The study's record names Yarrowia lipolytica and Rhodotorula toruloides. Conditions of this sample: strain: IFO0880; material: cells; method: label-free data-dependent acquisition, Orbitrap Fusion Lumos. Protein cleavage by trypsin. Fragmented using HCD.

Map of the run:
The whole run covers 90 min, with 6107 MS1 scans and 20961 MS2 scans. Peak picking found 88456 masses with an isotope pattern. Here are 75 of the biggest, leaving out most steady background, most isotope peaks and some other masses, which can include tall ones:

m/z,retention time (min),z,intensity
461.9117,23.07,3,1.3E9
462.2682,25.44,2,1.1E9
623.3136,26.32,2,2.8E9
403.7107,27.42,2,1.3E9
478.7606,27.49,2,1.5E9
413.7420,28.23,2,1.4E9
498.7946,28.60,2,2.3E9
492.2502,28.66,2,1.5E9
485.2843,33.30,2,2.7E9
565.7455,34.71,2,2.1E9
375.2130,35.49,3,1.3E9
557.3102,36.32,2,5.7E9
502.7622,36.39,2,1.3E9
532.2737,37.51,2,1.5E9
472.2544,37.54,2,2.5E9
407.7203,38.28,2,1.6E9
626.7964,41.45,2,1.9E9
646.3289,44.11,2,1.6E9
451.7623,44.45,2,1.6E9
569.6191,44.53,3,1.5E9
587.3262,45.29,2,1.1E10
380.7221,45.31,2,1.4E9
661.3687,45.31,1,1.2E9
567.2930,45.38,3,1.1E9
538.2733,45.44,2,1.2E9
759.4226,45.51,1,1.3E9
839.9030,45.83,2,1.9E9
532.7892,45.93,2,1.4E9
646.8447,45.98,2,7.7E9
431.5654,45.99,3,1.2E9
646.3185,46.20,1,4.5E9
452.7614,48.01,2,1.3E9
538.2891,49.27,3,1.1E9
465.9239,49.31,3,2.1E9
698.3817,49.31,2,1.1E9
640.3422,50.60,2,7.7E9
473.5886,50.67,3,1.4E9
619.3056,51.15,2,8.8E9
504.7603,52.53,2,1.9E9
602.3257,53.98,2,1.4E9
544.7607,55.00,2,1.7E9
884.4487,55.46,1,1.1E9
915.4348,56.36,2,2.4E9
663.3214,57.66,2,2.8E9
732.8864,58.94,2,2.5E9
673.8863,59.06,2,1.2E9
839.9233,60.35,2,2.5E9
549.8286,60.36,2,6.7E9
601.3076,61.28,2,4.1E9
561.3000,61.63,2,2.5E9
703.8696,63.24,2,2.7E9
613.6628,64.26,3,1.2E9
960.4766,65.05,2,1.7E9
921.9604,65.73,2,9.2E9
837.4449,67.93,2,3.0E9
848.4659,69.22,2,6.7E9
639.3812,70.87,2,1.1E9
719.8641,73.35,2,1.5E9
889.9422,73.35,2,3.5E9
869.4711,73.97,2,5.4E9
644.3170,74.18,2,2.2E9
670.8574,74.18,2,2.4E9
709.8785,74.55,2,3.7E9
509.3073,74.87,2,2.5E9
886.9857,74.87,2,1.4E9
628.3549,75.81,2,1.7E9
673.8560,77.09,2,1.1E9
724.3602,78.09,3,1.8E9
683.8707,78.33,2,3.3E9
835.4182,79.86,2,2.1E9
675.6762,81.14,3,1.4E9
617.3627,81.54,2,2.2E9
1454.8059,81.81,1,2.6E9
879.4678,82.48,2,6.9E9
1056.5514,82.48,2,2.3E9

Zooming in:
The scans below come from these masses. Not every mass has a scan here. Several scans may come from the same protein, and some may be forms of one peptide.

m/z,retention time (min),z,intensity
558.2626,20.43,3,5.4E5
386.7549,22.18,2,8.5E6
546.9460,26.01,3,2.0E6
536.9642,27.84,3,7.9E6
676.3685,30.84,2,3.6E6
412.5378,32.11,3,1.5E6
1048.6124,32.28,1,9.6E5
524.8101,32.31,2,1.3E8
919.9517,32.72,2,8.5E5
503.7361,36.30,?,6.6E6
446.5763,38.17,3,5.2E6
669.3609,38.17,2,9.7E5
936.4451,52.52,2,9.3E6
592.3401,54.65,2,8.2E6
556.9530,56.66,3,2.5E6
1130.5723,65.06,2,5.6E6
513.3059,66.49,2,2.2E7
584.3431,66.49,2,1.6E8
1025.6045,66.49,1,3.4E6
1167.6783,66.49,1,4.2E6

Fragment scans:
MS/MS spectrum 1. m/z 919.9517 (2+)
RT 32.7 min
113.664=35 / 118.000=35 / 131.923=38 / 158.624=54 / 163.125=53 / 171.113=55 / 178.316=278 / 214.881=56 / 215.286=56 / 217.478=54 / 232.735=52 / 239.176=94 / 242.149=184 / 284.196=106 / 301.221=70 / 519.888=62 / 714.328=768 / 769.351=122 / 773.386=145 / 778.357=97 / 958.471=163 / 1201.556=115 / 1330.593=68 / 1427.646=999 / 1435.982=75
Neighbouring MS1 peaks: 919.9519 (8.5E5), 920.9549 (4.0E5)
Annotated peaks:
773.386: y8
958.471: y10 +GQ
1201.556: y13 +GGE
1330.593: y14 +E
1427.646: y15 +P
714.328: y15++
778.357: y16++ +Q
171.113: b2 +VA
284.196: b3 +I
769.351: y16-H2O++
242.149: internal-IQ
Proposed sequence: VAIQPEGGEGQGAEQAAAR - highly likely, 90%

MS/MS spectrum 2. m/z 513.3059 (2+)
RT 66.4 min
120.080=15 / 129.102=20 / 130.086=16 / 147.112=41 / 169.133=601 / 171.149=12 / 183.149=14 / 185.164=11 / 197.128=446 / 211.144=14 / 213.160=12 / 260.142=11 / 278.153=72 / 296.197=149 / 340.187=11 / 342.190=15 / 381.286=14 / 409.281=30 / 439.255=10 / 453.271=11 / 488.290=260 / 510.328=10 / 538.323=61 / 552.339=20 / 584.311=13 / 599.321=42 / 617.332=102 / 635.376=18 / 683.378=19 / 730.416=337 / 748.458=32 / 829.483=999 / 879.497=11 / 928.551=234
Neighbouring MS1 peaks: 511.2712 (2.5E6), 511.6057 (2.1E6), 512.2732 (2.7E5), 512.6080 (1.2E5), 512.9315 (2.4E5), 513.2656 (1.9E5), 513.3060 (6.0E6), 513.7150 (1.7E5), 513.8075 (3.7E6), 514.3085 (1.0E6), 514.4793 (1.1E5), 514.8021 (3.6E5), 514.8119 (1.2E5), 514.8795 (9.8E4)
Annotated peaks:
147.112: y1 +K
278.153: y2 +M
488.290: y4 +PI
617.332: y5 +E
730.416: y6 +L
829.483: y7 +V
928.551: y8 +V
197.128: b2 +PV
296.197: b3 +V
409.281: b4 +L
538.323: b5 +E
635.376: b6 +P
748.458: b7 +I
879.497: b8 +M
129.102: y1-H2O
130.086: y1-NH3
260.142: y2-H2O
599.321: y5-H2O
169.133: a2
381.286: a4
510.328: a5
183.149: internal-PI-CO
185.164: internal-VL-CO
211.144: internal-PI
213.160: internal-VL
340.187: internal-LEP
439.255: internal-VLEP
453.271: internal-LEPI
Proposed sequence: PVVLEPIMK - almost certain, 99%

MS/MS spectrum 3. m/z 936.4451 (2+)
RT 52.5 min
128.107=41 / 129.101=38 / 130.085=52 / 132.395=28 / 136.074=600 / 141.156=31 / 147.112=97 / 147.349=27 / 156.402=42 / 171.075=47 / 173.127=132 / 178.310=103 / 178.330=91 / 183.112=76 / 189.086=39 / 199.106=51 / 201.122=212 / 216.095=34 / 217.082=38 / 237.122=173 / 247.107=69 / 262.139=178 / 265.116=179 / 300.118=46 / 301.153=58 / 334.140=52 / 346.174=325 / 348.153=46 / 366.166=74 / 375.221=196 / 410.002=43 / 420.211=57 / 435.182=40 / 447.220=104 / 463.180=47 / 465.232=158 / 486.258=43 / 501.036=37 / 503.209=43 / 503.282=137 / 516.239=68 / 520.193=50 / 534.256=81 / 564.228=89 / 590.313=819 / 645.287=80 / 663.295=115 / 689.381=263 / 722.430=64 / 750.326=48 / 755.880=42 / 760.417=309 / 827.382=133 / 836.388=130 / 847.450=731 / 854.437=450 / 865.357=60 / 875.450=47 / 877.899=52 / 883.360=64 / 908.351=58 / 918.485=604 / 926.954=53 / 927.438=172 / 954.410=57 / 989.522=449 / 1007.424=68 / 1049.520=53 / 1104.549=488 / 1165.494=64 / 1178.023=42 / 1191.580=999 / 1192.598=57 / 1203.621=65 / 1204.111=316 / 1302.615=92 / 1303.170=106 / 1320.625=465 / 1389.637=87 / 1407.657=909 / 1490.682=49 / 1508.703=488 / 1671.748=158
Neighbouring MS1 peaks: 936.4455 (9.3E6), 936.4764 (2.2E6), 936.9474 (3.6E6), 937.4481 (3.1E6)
Annotated peaks:
147.112: y1 +K
262.139: y2 +D
375.221: y3 +L
503.282: y4 +Q
590.313: y5 +S
689.381: y6 +V
760.417: y7 +A
847.450: y8 +S
918.485: y9 +A
989.522: y10 +A
1104.549: y11 +D
1191.580: y12 +S
1320.625: y13 +E
1407.657: y14 +S
1508.703: y15 +T
836.388: y16++ +Y
201.122: b2 +VT
465.232: b4 +YT
883.360: b8
954.410: b9 +A
129.101: y1-H2O
130.085: y1-NH3
486.258: y4-NH3
1302.615: y13-H2O
1389.637: y14-H2O
1490.682: y15-H2O
827.382: y16-H2O++
877.899: y17-H2O++
183.112: b2-H2O
346.174: b3-H2O
447.220: b4-H2O
534.256: b5-H2O
663.295: b6-H2O
750.326: b7-H2O
865.357: b8-H2O
1007.424: b10-H2O
1165.494: b12-H2O
173.127: a2
927.438: prec-H2O++
171.075: internal-TS-H2O
189.086: internal-TS
216.095: internal-SQ
217.082: internal-SE
237.122: internal-TY-CO
247.107: internal-TY-H2O
265.116: internal-TY
348.153: internal-TYT-H2O
366.166: internal-TYT
136.074: imm(Y)
Proposed sequence: VTYTSESDAASAVSQLDK - almost certain, 99%

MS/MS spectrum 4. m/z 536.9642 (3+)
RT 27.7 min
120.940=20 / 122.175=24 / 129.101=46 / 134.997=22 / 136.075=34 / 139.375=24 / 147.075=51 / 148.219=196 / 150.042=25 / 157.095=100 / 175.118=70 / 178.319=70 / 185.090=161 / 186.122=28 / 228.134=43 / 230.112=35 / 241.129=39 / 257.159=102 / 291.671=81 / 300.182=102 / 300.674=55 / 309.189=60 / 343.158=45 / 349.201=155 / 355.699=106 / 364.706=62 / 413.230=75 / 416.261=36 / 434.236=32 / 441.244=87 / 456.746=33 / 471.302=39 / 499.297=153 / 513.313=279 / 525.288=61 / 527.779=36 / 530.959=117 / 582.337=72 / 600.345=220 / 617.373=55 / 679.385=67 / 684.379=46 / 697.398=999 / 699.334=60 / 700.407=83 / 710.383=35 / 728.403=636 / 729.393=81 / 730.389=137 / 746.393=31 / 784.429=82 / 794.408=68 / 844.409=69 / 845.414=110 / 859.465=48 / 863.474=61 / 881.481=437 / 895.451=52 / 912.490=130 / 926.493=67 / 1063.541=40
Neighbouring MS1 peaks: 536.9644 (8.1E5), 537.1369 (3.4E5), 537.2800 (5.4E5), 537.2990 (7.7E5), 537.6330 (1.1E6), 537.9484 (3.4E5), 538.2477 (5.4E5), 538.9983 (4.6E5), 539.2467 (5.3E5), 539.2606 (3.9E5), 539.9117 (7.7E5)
Annotated peaks:
175.118: y1 +R
416.261: y4 +AVA
513.313: y5 +P
257.159: y5++
697.398: y7 +PS
349.201: y7++
784.429: y8 +S
881.481: y9 +P
441.244: y9++
186.122: b3++ +TRL
499.297: b4 +Q
600.345: b5 +T
300.674: b5++
728.403: b6 +Q
364.706: b6++
413.230: b7++ +P
912.490: b8 +S
456.746: b8++
679.385: y7-H2O
863.474: y9-H2O
241.129: b2-NH3
582.337: b5-H2O
291.671: b5-H2O++
355.699: b6-H2O++
471.302: a4
700.407: a6
530.959: prec-H2O+++
157.095: internal-PS-CO
185.090: internal-PS
230.112: internal-QT
Proposed sequence: TRLQTQPSPSPAVAR - almost certain, 99%

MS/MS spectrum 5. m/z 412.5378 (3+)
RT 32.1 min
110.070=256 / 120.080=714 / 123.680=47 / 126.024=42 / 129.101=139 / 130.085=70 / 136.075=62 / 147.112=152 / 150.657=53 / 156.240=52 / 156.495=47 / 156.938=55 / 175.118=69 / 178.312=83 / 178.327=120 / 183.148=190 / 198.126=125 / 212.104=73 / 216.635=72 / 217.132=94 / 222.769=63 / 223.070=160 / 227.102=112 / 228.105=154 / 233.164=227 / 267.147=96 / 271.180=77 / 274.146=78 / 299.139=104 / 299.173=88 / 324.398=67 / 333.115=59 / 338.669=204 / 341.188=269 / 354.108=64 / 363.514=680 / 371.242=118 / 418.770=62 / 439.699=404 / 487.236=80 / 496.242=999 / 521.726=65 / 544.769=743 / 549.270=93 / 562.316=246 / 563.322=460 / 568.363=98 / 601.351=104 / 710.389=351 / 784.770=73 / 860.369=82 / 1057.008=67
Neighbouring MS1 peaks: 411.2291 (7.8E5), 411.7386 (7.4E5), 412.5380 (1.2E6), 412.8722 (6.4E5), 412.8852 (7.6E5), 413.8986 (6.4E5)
Annotated peaks:
175.118: y1 +R
216.635: y3++ +RT
274.146: y4++ +D
338.669: y5++ +E
439.699: y7++ +SD
496.242: y8++ +L
544.769: y9++ +P
363.514: y9+++
860.369: y7-H2O
487.236: y8-H2O++
217.132: a2
120.080: imm(F)
Proposed sequence: FPLSDEDRTR - almost certain, 99%

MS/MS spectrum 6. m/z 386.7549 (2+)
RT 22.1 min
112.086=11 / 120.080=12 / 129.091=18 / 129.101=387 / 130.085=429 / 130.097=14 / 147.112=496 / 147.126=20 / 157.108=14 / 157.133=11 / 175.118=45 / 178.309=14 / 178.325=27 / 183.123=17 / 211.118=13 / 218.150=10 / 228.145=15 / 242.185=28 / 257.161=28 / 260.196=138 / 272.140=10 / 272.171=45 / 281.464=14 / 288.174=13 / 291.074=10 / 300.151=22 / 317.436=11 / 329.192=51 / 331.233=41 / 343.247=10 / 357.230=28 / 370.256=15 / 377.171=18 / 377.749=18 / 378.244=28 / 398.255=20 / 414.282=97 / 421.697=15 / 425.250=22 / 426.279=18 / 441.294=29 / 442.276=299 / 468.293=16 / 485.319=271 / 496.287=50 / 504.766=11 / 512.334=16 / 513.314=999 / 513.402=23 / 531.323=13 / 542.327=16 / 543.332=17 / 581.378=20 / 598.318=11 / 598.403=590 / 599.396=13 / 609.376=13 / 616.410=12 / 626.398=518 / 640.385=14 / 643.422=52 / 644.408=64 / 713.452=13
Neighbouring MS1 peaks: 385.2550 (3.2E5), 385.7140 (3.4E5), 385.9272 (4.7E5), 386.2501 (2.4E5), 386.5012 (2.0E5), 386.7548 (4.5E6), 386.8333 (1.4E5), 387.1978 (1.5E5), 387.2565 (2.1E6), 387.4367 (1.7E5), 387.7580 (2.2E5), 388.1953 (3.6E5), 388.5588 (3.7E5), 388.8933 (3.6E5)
Annotated peaks:
147.112: y1 +K
260.196: y2 +L
331.233: y3 +A
228.145: b2 +RA
329.192: b3 +T
442.276: b4 +I
513.314: b5 +A
257.161: b5++
626.398: b6 +L
129.101: y1-H2O
130.085: y1-NH3
242.185: y2-H2O
211.118: b2-NH3
425.250: b4-NH3
496.287: b5-NH3
609.376: b6-NH3
414.282: a4
485.319: a5
598.403: a6
377.749: prec-H2O++
378.244: prec-NH3++
112.086: imm(R-NH3)
Proposed sequence: RATIALK - almost certain, 99%

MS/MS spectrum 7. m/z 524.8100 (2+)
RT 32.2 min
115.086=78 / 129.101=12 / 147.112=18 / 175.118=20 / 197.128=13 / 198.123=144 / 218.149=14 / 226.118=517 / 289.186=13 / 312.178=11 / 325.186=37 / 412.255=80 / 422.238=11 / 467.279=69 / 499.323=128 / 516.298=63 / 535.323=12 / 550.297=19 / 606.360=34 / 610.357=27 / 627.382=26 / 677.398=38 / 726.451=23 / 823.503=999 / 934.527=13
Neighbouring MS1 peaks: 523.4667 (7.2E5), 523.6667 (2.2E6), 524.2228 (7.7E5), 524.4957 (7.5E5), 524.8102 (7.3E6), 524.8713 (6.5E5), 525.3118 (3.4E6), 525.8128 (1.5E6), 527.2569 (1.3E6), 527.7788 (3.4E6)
Annotated peaks:
147.112: y1 +K
218.149: y2 +A
289.186: y3 +A
499.323: y5 +PL
627.382: y6 +Q
726.451: y7 +V
823.503: y8 +P
412.255: y8++
226.118: b2 +PQ
422.238: b4 +PV
550.297: b5 +Q
129.101: y1-H2O
610.357: y6-NH3
934.527: y9-NH3
198.123: a2
516.298: prec-NH3++
197.128: internal-PV
325.186: internal-QPV
535.323: internal-PVQPL
606.360: internal-PVQPLA
Proposed sequence: PQPVQPLAAK - almost certain, 99%

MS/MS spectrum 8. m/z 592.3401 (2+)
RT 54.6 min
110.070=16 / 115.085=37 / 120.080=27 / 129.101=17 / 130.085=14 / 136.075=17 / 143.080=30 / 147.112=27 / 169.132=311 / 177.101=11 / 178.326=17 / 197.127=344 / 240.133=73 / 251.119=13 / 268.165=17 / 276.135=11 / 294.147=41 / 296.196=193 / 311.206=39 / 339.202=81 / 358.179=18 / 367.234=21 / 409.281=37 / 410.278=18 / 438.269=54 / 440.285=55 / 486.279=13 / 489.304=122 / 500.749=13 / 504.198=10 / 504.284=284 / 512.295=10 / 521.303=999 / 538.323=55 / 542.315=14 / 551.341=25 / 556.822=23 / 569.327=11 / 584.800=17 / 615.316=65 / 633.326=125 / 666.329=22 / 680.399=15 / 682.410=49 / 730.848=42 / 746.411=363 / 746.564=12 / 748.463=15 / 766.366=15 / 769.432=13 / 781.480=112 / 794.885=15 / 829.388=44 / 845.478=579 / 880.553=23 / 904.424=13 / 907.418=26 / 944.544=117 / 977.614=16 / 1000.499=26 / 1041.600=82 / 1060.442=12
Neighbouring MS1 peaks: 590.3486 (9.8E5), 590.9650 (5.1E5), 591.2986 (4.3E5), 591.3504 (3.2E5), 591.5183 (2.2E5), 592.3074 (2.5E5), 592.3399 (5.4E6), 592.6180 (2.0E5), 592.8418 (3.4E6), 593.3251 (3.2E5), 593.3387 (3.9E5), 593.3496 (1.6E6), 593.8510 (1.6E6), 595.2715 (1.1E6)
Annotated peaks:
147.112: y1 +K
294.147: y2 +M(ox)
504.284: y4 +PI
633.326: y5 +E
746.411: y6 +L
845.478: y7 +V
944.544: y8 +V
1041.600: y9 +P
521.303: y9++
556.822: y10++ +A
143.080: b2 +AA
240.133: b3 +P
339.202: b4 +V
438.269: b5 +V
680.399: b7 +LE
129.101: y1-H2O
130.085: y1-NH3
276.135: y2-H2O
440.285: y4-CH4SO
569.327: y5-CH4SO
615.316: y5-H2O
682.410: y6-CH4SO
781.480: y7-CH4SO
880.553: y8-CH4SO
489.304: y9-CH4SO++
512.295: y9-H2O++
115.085: a2
311.206: a4
410.278: a5
169.132: internal-PV-CO
197.127: internal-PV
268.165: internal-APV
296.196: internal-PVV
358.179: internal-PIM(ox)
367.234: internal-APVV
409.281: internal-PVVL
538.323: internal-PVVLE
Proposed sequence: AAPVVLEPIM(ox)K - almost certain, 99%

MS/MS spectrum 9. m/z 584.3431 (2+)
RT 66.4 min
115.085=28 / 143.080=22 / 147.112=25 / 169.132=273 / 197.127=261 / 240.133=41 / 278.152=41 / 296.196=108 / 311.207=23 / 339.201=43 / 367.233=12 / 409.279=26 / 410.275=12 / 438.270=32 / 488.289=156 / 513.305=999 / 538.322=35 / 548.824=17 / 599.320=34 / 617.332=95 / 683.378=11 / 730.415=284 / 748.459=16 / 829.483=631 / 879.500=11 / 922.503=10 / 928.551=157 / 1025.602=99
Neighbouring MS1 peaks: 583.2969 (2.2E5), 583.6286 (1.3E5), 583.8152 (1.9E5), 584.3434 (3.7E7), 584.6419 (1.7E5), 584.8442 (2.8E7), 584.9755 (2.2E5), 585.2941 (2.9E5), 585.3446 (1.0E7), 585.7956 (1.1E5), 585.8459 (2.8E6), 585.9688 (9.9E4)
Relative to scan 8, this peptide measures about 15.99 Da lighter. Recurring here: that scan's b2, b3, b4, b5 and y1. Shifted by that mass: that scan's y2 to 278.152, y4 to 488.289, y5 to 617.332, y6 to 730.415, y7 to 829.483.
Annotated peaks:
147.112: y1 +K
278.152: y2 +M
488.289: y4 +PI
617.332: y5 +E
730.415: y6 +L
829.483: y7 +V
928.551: y8 +V
1025.602: y9 +P
513.305: y9++
548.824: y10++ +A
143.080: b2 +AA
240.133: b3 +P
339.201: b4 +V
438.270: b5 +V
599.320: y5-H2O
115.085: a2
311.207: a4
410.275: a5
169.132: internal-PV-CO
197.127: internal-PV
296.196: internal-PVV
367.233: internal-APVV
409.279: internal-PVVL
538.322: internal-PVVLE
Proposed sequence: AAPVVLEPIMK - almost certain, 99%

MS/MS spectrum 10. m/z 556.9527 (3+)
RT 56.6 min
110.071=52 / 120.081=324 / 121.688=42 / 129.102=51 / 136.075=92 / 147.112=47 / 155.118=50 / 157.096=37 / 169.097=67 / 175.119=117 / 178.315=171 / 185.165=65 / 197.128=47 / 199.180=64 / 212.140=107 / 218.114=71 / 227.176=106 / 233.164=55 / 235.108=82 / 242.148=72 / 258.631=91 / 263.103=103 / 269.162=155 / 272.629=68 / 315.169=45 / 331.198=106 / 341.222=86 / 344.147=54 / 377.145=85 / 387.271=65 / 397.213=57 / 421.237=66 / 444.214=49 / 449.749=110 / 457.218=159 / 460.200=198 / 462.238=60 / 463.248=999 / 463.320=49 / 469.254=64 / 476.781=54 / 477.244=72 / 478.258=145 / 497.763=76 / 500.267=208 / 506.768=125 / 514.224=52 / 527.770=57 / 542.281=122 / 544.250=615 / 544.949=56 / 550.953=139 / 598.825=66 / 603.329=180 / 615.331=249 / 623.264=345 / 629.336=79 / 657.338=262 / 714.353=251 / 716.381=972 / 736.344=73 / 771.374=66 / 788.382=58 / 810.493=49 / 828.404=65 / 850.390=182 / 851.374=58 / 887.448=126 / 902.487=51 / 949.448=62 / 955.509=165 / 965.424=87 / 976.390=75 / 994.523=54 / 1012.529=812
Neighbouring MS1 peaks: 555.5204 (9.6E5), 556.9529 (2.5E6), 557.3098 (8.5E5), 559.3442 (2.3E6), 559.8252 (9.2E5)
Annotated peaks: -
Proposed sequence: no confident match

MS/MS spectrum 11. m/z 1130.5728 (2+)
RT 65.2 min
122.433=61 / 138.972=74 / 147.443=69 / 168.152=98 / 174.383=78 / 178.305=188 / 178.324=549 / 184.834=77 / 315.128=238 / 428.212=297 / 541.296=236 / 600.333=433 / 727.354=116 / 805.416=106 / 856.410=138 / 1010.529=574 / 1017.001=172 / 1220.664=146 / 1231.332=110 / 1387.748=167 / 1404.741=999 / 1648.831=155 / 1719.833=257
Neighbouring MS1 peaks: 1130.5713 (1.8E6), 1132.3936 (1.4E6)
Annotated peaks:
600.333: y5
1010.529: y9
1220.664: y11 +PL
1404.741: y13 +PS
1648.831: y15 +DE
1719.833: y16 +A
315.128: b3 +DAQ
428.212: b4 +L
541.296: b5 +L
727.354: b7 +AD
856.410: b8 +E
Proposed sequence: DAQLLADEPSPLPANQPINEK - highly likely, 90%

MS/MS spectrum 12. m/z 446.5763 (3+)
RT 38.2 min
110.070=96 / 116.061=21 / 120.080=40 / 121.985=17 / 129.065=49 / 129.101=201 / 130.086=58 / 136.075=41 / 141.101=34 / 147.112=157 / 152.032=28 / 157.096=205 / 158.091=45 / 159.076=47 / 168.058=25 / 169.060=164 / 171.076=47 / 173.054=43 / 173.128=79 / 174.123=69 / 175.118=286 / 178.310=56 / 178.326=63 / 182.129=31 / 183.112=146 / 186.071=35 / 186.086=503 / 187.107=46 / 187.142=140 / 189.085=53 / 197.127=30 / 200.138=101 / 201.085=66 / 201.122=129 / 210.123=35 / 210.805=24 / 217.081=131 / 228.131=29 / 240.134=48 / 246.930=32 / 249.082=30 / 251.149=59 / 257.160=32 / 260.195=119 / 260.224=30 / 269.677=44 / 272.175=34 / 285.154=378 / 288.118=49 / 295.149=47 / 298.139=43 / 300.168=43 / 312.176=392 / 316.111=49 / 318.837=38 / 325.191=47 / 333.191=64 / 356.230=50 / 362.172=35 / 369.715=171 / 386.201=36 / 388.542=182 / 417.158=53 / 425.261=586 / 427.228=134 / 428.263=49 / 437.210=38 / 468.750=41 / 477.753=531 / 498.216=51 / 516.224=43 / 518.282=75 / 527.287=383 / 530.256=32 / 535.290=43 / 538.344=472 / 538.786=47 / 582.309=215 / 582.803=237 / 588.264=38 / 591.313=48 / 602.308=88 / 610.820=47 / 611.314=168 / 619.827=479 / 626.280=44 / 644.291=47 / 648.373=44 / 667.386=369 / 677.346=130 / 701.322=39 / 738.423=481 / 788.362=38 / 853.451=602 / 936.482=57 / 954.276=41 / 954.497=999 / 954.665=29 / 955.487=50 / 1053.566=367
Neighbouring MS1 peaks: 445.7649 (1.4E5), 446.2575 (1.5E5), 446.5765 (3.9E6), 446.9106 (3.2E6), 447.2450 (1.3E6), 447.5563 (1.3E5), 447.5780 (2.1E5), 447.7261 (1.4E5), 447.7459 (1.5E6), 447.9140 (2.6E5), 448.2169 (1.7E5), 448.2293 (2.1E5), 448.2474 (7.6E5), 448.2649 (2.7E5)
Annotated peaks:
175.118: y1 +R
312.176: y2 +H
425.261: y3 +I
538.344: y4 +I
269.677: y4++
667.386: y5 +Q(deam)
738.423: y6 +A
369.715: y6++
853.451: y7 +D
427.228: y7++
954.497: y8 +T
477.753: y8++
1053.566: y9 +V
527.287: y9++
591.313: y10++ +Q
619.827: y11++ +G
157.096: b2 +VG
285.154: b3 +Q
582.309: b11++
158.091: y1-NH3
295.149: y2-NH3
936.482: y8-H2O
468.750: y8-H2O++
518.282: y9-H2O++
582.803: y10-NH3++
610.820: y11-H2O++
611.314: y11-NH3++
129.101: a2
257.160: a3
173.128: internal-VT-CO
183.112: internal-VT-H2O
186.086: internal-GQ
189.085: internal-TD-CO
200.138: internal-QV-CO
201.085: internal-AQ(deam)
201.122: internal-VT
217.081: internal-TD
228.131: internal-QV
251.149: internal-IH
288.118: internal-TDA
316.111: internal-DAQ(deam)
386.201: internal-GQVT
417.158: internal-TDAQ(deam)
110.070: imm(H)
Proposed sequence: VGQVTDAQ(deam)IIHR - almost certain, 99%

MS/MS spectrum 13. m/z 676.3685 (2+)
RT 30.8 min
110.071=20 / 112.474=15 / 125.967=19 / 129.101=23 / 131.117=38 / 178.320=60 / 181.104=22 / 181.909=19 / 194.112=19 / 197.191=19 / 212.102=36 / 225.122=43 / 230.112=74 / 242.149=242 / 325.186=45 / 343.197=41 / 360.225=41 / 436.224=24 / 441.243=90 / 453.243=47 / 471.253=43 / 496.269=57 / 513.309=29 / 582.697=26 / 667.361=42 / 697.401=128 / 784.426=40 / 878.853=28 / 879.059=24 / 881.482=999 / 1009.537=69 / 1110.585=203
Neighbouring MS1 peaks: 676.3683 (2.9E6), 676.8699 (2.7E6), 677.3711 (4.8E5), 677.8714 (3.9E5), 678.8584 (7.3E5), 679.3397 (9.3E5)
Relative to scan 4, this peptide measures about 257.15 Da lighter. The peaks in common include scan 4's y5, y7, y8, y9 and y9++. Moved by the same mass: that scan's b4 to 242.149 (b2 here), b5 to 343.197 (b3 here), b6 to 471.253 (b4 here).
Annotated peaks:
513.309: y5
697.401: y7 +PS
784.426: y8 +S
881.482: y9 +P
441.243: y9++
1009.537: y10 +Q
1110.585: y11 +T
242.149: b2 +LQ
343.197: b3 +T
471.253: b4 +Q
496.269: y10-H2O++
225.122: b2-NH3
325.186: b3-H2O
453.243: b4-H2O
667.361: prec-H2O++
212.102: internal-QT-H2O
230.112: internal-QT
Proposed sequence: LQTQPSPSPAVAR - almost certain, 99%

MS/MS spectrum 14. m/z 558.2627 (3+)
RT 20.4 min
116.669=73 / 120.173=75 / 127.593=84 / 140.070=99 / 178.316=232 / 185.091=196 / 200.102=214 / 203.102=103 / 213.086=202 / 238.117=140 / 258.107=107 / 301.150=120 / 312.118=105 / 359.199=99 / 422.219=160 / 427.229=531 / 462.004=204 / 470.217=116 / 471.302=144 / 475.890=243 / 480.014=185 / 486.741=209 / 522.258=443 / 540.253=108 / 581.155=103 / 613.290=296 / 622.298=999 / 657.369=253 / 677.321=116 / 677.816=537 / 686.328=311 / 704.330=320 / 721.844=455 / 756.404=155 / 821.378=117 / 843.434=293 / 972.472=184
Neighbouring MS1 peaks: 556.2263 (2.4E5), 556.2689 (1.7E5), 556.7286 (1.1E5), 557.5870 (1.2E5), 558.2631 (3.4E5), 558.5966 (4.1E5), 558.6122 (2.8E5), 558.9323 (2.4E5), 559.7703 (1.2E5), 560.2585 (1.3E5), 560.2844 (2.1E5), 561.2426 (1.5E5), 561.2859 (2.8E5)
Annotated peaks:
471.302: y4
657.369: y6 +GE
843.434: y8 +GE
422.219: y8++
972.472: y9 +E
486.741: y9++
522.258: y10++ +A
622.298: y12++ +EA
686.328: y13++ +Q
721.844: y14++ +A
613.290: y12-H2O++
677.321: y13-H2O++
677.816: y13-NH3++
213.086: b2-H2O
203.102: a2
200.102: internal-AQ
258.107: internal-QE
301.150: internal-TAQ
Proposed sequence: ETAQEAAEGEGEARPK - almost certain, 99%

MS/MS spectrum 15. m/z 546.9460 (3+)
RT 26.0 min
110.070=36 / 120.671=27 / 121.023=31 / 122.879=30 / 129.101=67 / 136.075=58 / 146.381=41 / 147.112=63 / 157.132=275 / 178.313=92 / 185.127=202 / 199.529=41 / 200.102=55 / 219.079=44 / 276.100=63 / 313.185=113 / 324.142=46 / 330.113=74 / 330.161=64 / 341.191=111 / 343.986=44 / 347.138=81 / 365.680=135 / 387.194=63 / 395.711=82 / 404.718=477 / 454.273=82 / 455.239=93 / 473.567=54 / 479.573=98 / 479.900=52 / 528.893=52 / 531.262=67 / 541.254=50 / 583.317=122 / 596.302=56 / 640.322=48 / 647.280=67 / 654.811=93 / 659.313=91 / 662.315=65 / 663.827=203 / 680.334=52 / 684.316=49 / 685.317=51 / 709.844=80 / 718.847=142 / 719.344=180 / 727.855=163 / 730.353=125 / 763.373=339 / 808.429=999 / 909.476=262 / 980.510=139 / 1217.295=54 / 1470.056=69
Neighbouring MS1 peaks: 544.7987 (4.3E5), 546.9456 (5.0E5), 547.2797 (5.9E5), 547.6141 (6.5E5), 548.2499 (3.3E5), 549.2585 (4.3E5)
Annotated peaks:
147.112: y1 +K
341.191: y3 +GH
454.273: y4 +L
583.317: y5 +E
808.429: y7 +PQ
404.718: y7++
909.476: y8 +T
455.239: y8++
980.510: y9 +A
663.827: y12++ +AM(ox)Q
727.855: y13++ +Q
763.373: y14++ +A
185.127: b2 +IA
313.185: b3 +Q
531.262: b5 +AM(ox)
659.313: b6 +Q
730.353: b7 +A
129.101: y1-H2O
395.711: y7-H2O++
654.811: y12-H2O++
718.847: y13-H2O++
719.344: y13-NH3++
157.132: a2
200.102: internal-AQ
219.079: internal-AM(ox)
276.100: internal-M(ox)Q
347.138: internal-QAM(ox)
110.070: imm(H)
Proposed sequence: IAQAM(ox)QATPQELGHK - almost certain, 99%

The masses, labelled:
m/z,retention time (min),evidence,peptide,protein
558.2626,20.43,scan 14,ETAQEAAEGEGEARPK,FGENESH: predicted gene_12.179 protein (A0A0K3CMF4)
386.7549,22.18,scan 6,RATIALK,"Elongation factor G, mitochondrial (A0A0K3C9M7)"
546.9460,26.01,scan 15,IAQAM(ox)QATPQELGHK,FGENESH: predicted gene_12.179 protein (A0A0K3CMF4)
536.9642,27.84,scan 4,TRLQTQPSPSPAVAR,Mitochondrial carrier domain-containing protein (A0A0K3CNC5)
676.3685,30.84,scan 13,LQTQPSPSPAVAR,Mitochondrial carrier domain-containing protein (A0A0K3CNC5)
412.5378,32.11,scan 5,FPLSDEDRTR,"Elongation factor G, mitochondrial (A0A0K3C9M7)"
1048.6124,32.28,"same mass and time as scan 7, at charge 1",PQPVQPLAAK,"Elongation factor G, mitochondrial (A0A0K3C9M7)"
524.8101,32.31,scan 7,PQPVQPLAAK,"Elongation factor G, mitochondrial (A0A0K3C9M7)"
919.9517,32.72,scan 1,VAIQPEGGEGQGAEQAAAR,FGENESH: predicted gene_12.179 protein (A0A0K3CMF4)
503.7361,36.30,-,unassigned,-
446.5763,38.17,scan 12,VGQVTDAQ(deam)IIHR,FGENESH: predicted gene_12.179 protein (A0A0K3CMF4)
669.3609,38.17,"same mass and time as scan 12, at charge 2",VGQVTDAQ(deam)IIHR,FGENESH: predicted gene_12.179 protein (A0A0K3CMF4)
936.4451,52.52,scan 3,VTYTSESDAASAVSQLDK,FGENESH: predicted gene_12.179 protein (A0A0K3CMF4)
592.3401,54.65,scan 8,AAPVVLEPIM(ox)K,"Elongation factor G, mitochondrial (A0A0K3C9M7)"
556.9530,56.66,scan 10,unassigned,-
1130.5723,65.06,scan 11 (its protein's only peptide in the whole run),DAQLLADEPSPLPANQPINEK,FGENESH: predicted gene_11.117 protein (A0A0K3CMR9) (rests on one peptide)
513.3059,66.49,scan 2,PVVLEPIMK,"Elongation factor G, mitochondrial (A0A0K3C9M7)"
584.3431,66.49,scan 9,AAPVVLEPIMK,"Elongation factor G, mitochondrial (A0A0K3C9M7)"
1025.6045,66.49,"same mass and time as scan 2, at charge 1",PVVLEPIMK,"Elongation factor G, mitochondrial (A0A0K3C9M7)"
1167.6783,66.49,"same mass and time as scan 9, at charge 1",AAPVVLEPIMK,"Elongation factor G, mitochondrial (A0A0K3C9M7)"

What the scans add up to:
- Scans 1, 3, 12, 14 and 15: 5 peptides of FGENESH: predicted gene_12.179 protein (FGENESH: predicted gene_12.179, A0A0K3CMF4). These scans cover residues 23-37, 59-70, 80-97, 140-155 and 342-360 of its 390 residues.
- Scans 2, 5, 6, 7, 8 and 9: 5 peptides of Elongation factor G, mitochondrial (FGENESH: predicted gene_2.367, A0A0K3C9M7). These scans cover residues 61-80, 334-340 and 687-697 of its 789 residues.
- Scans 4 and 13: 2 peptides of Mitochondrial carrier domain-containing protein (FGENESH: predicted gene_16.21, A0A0K3CNC5). These scans cover residues 64-78 of its 487 residues.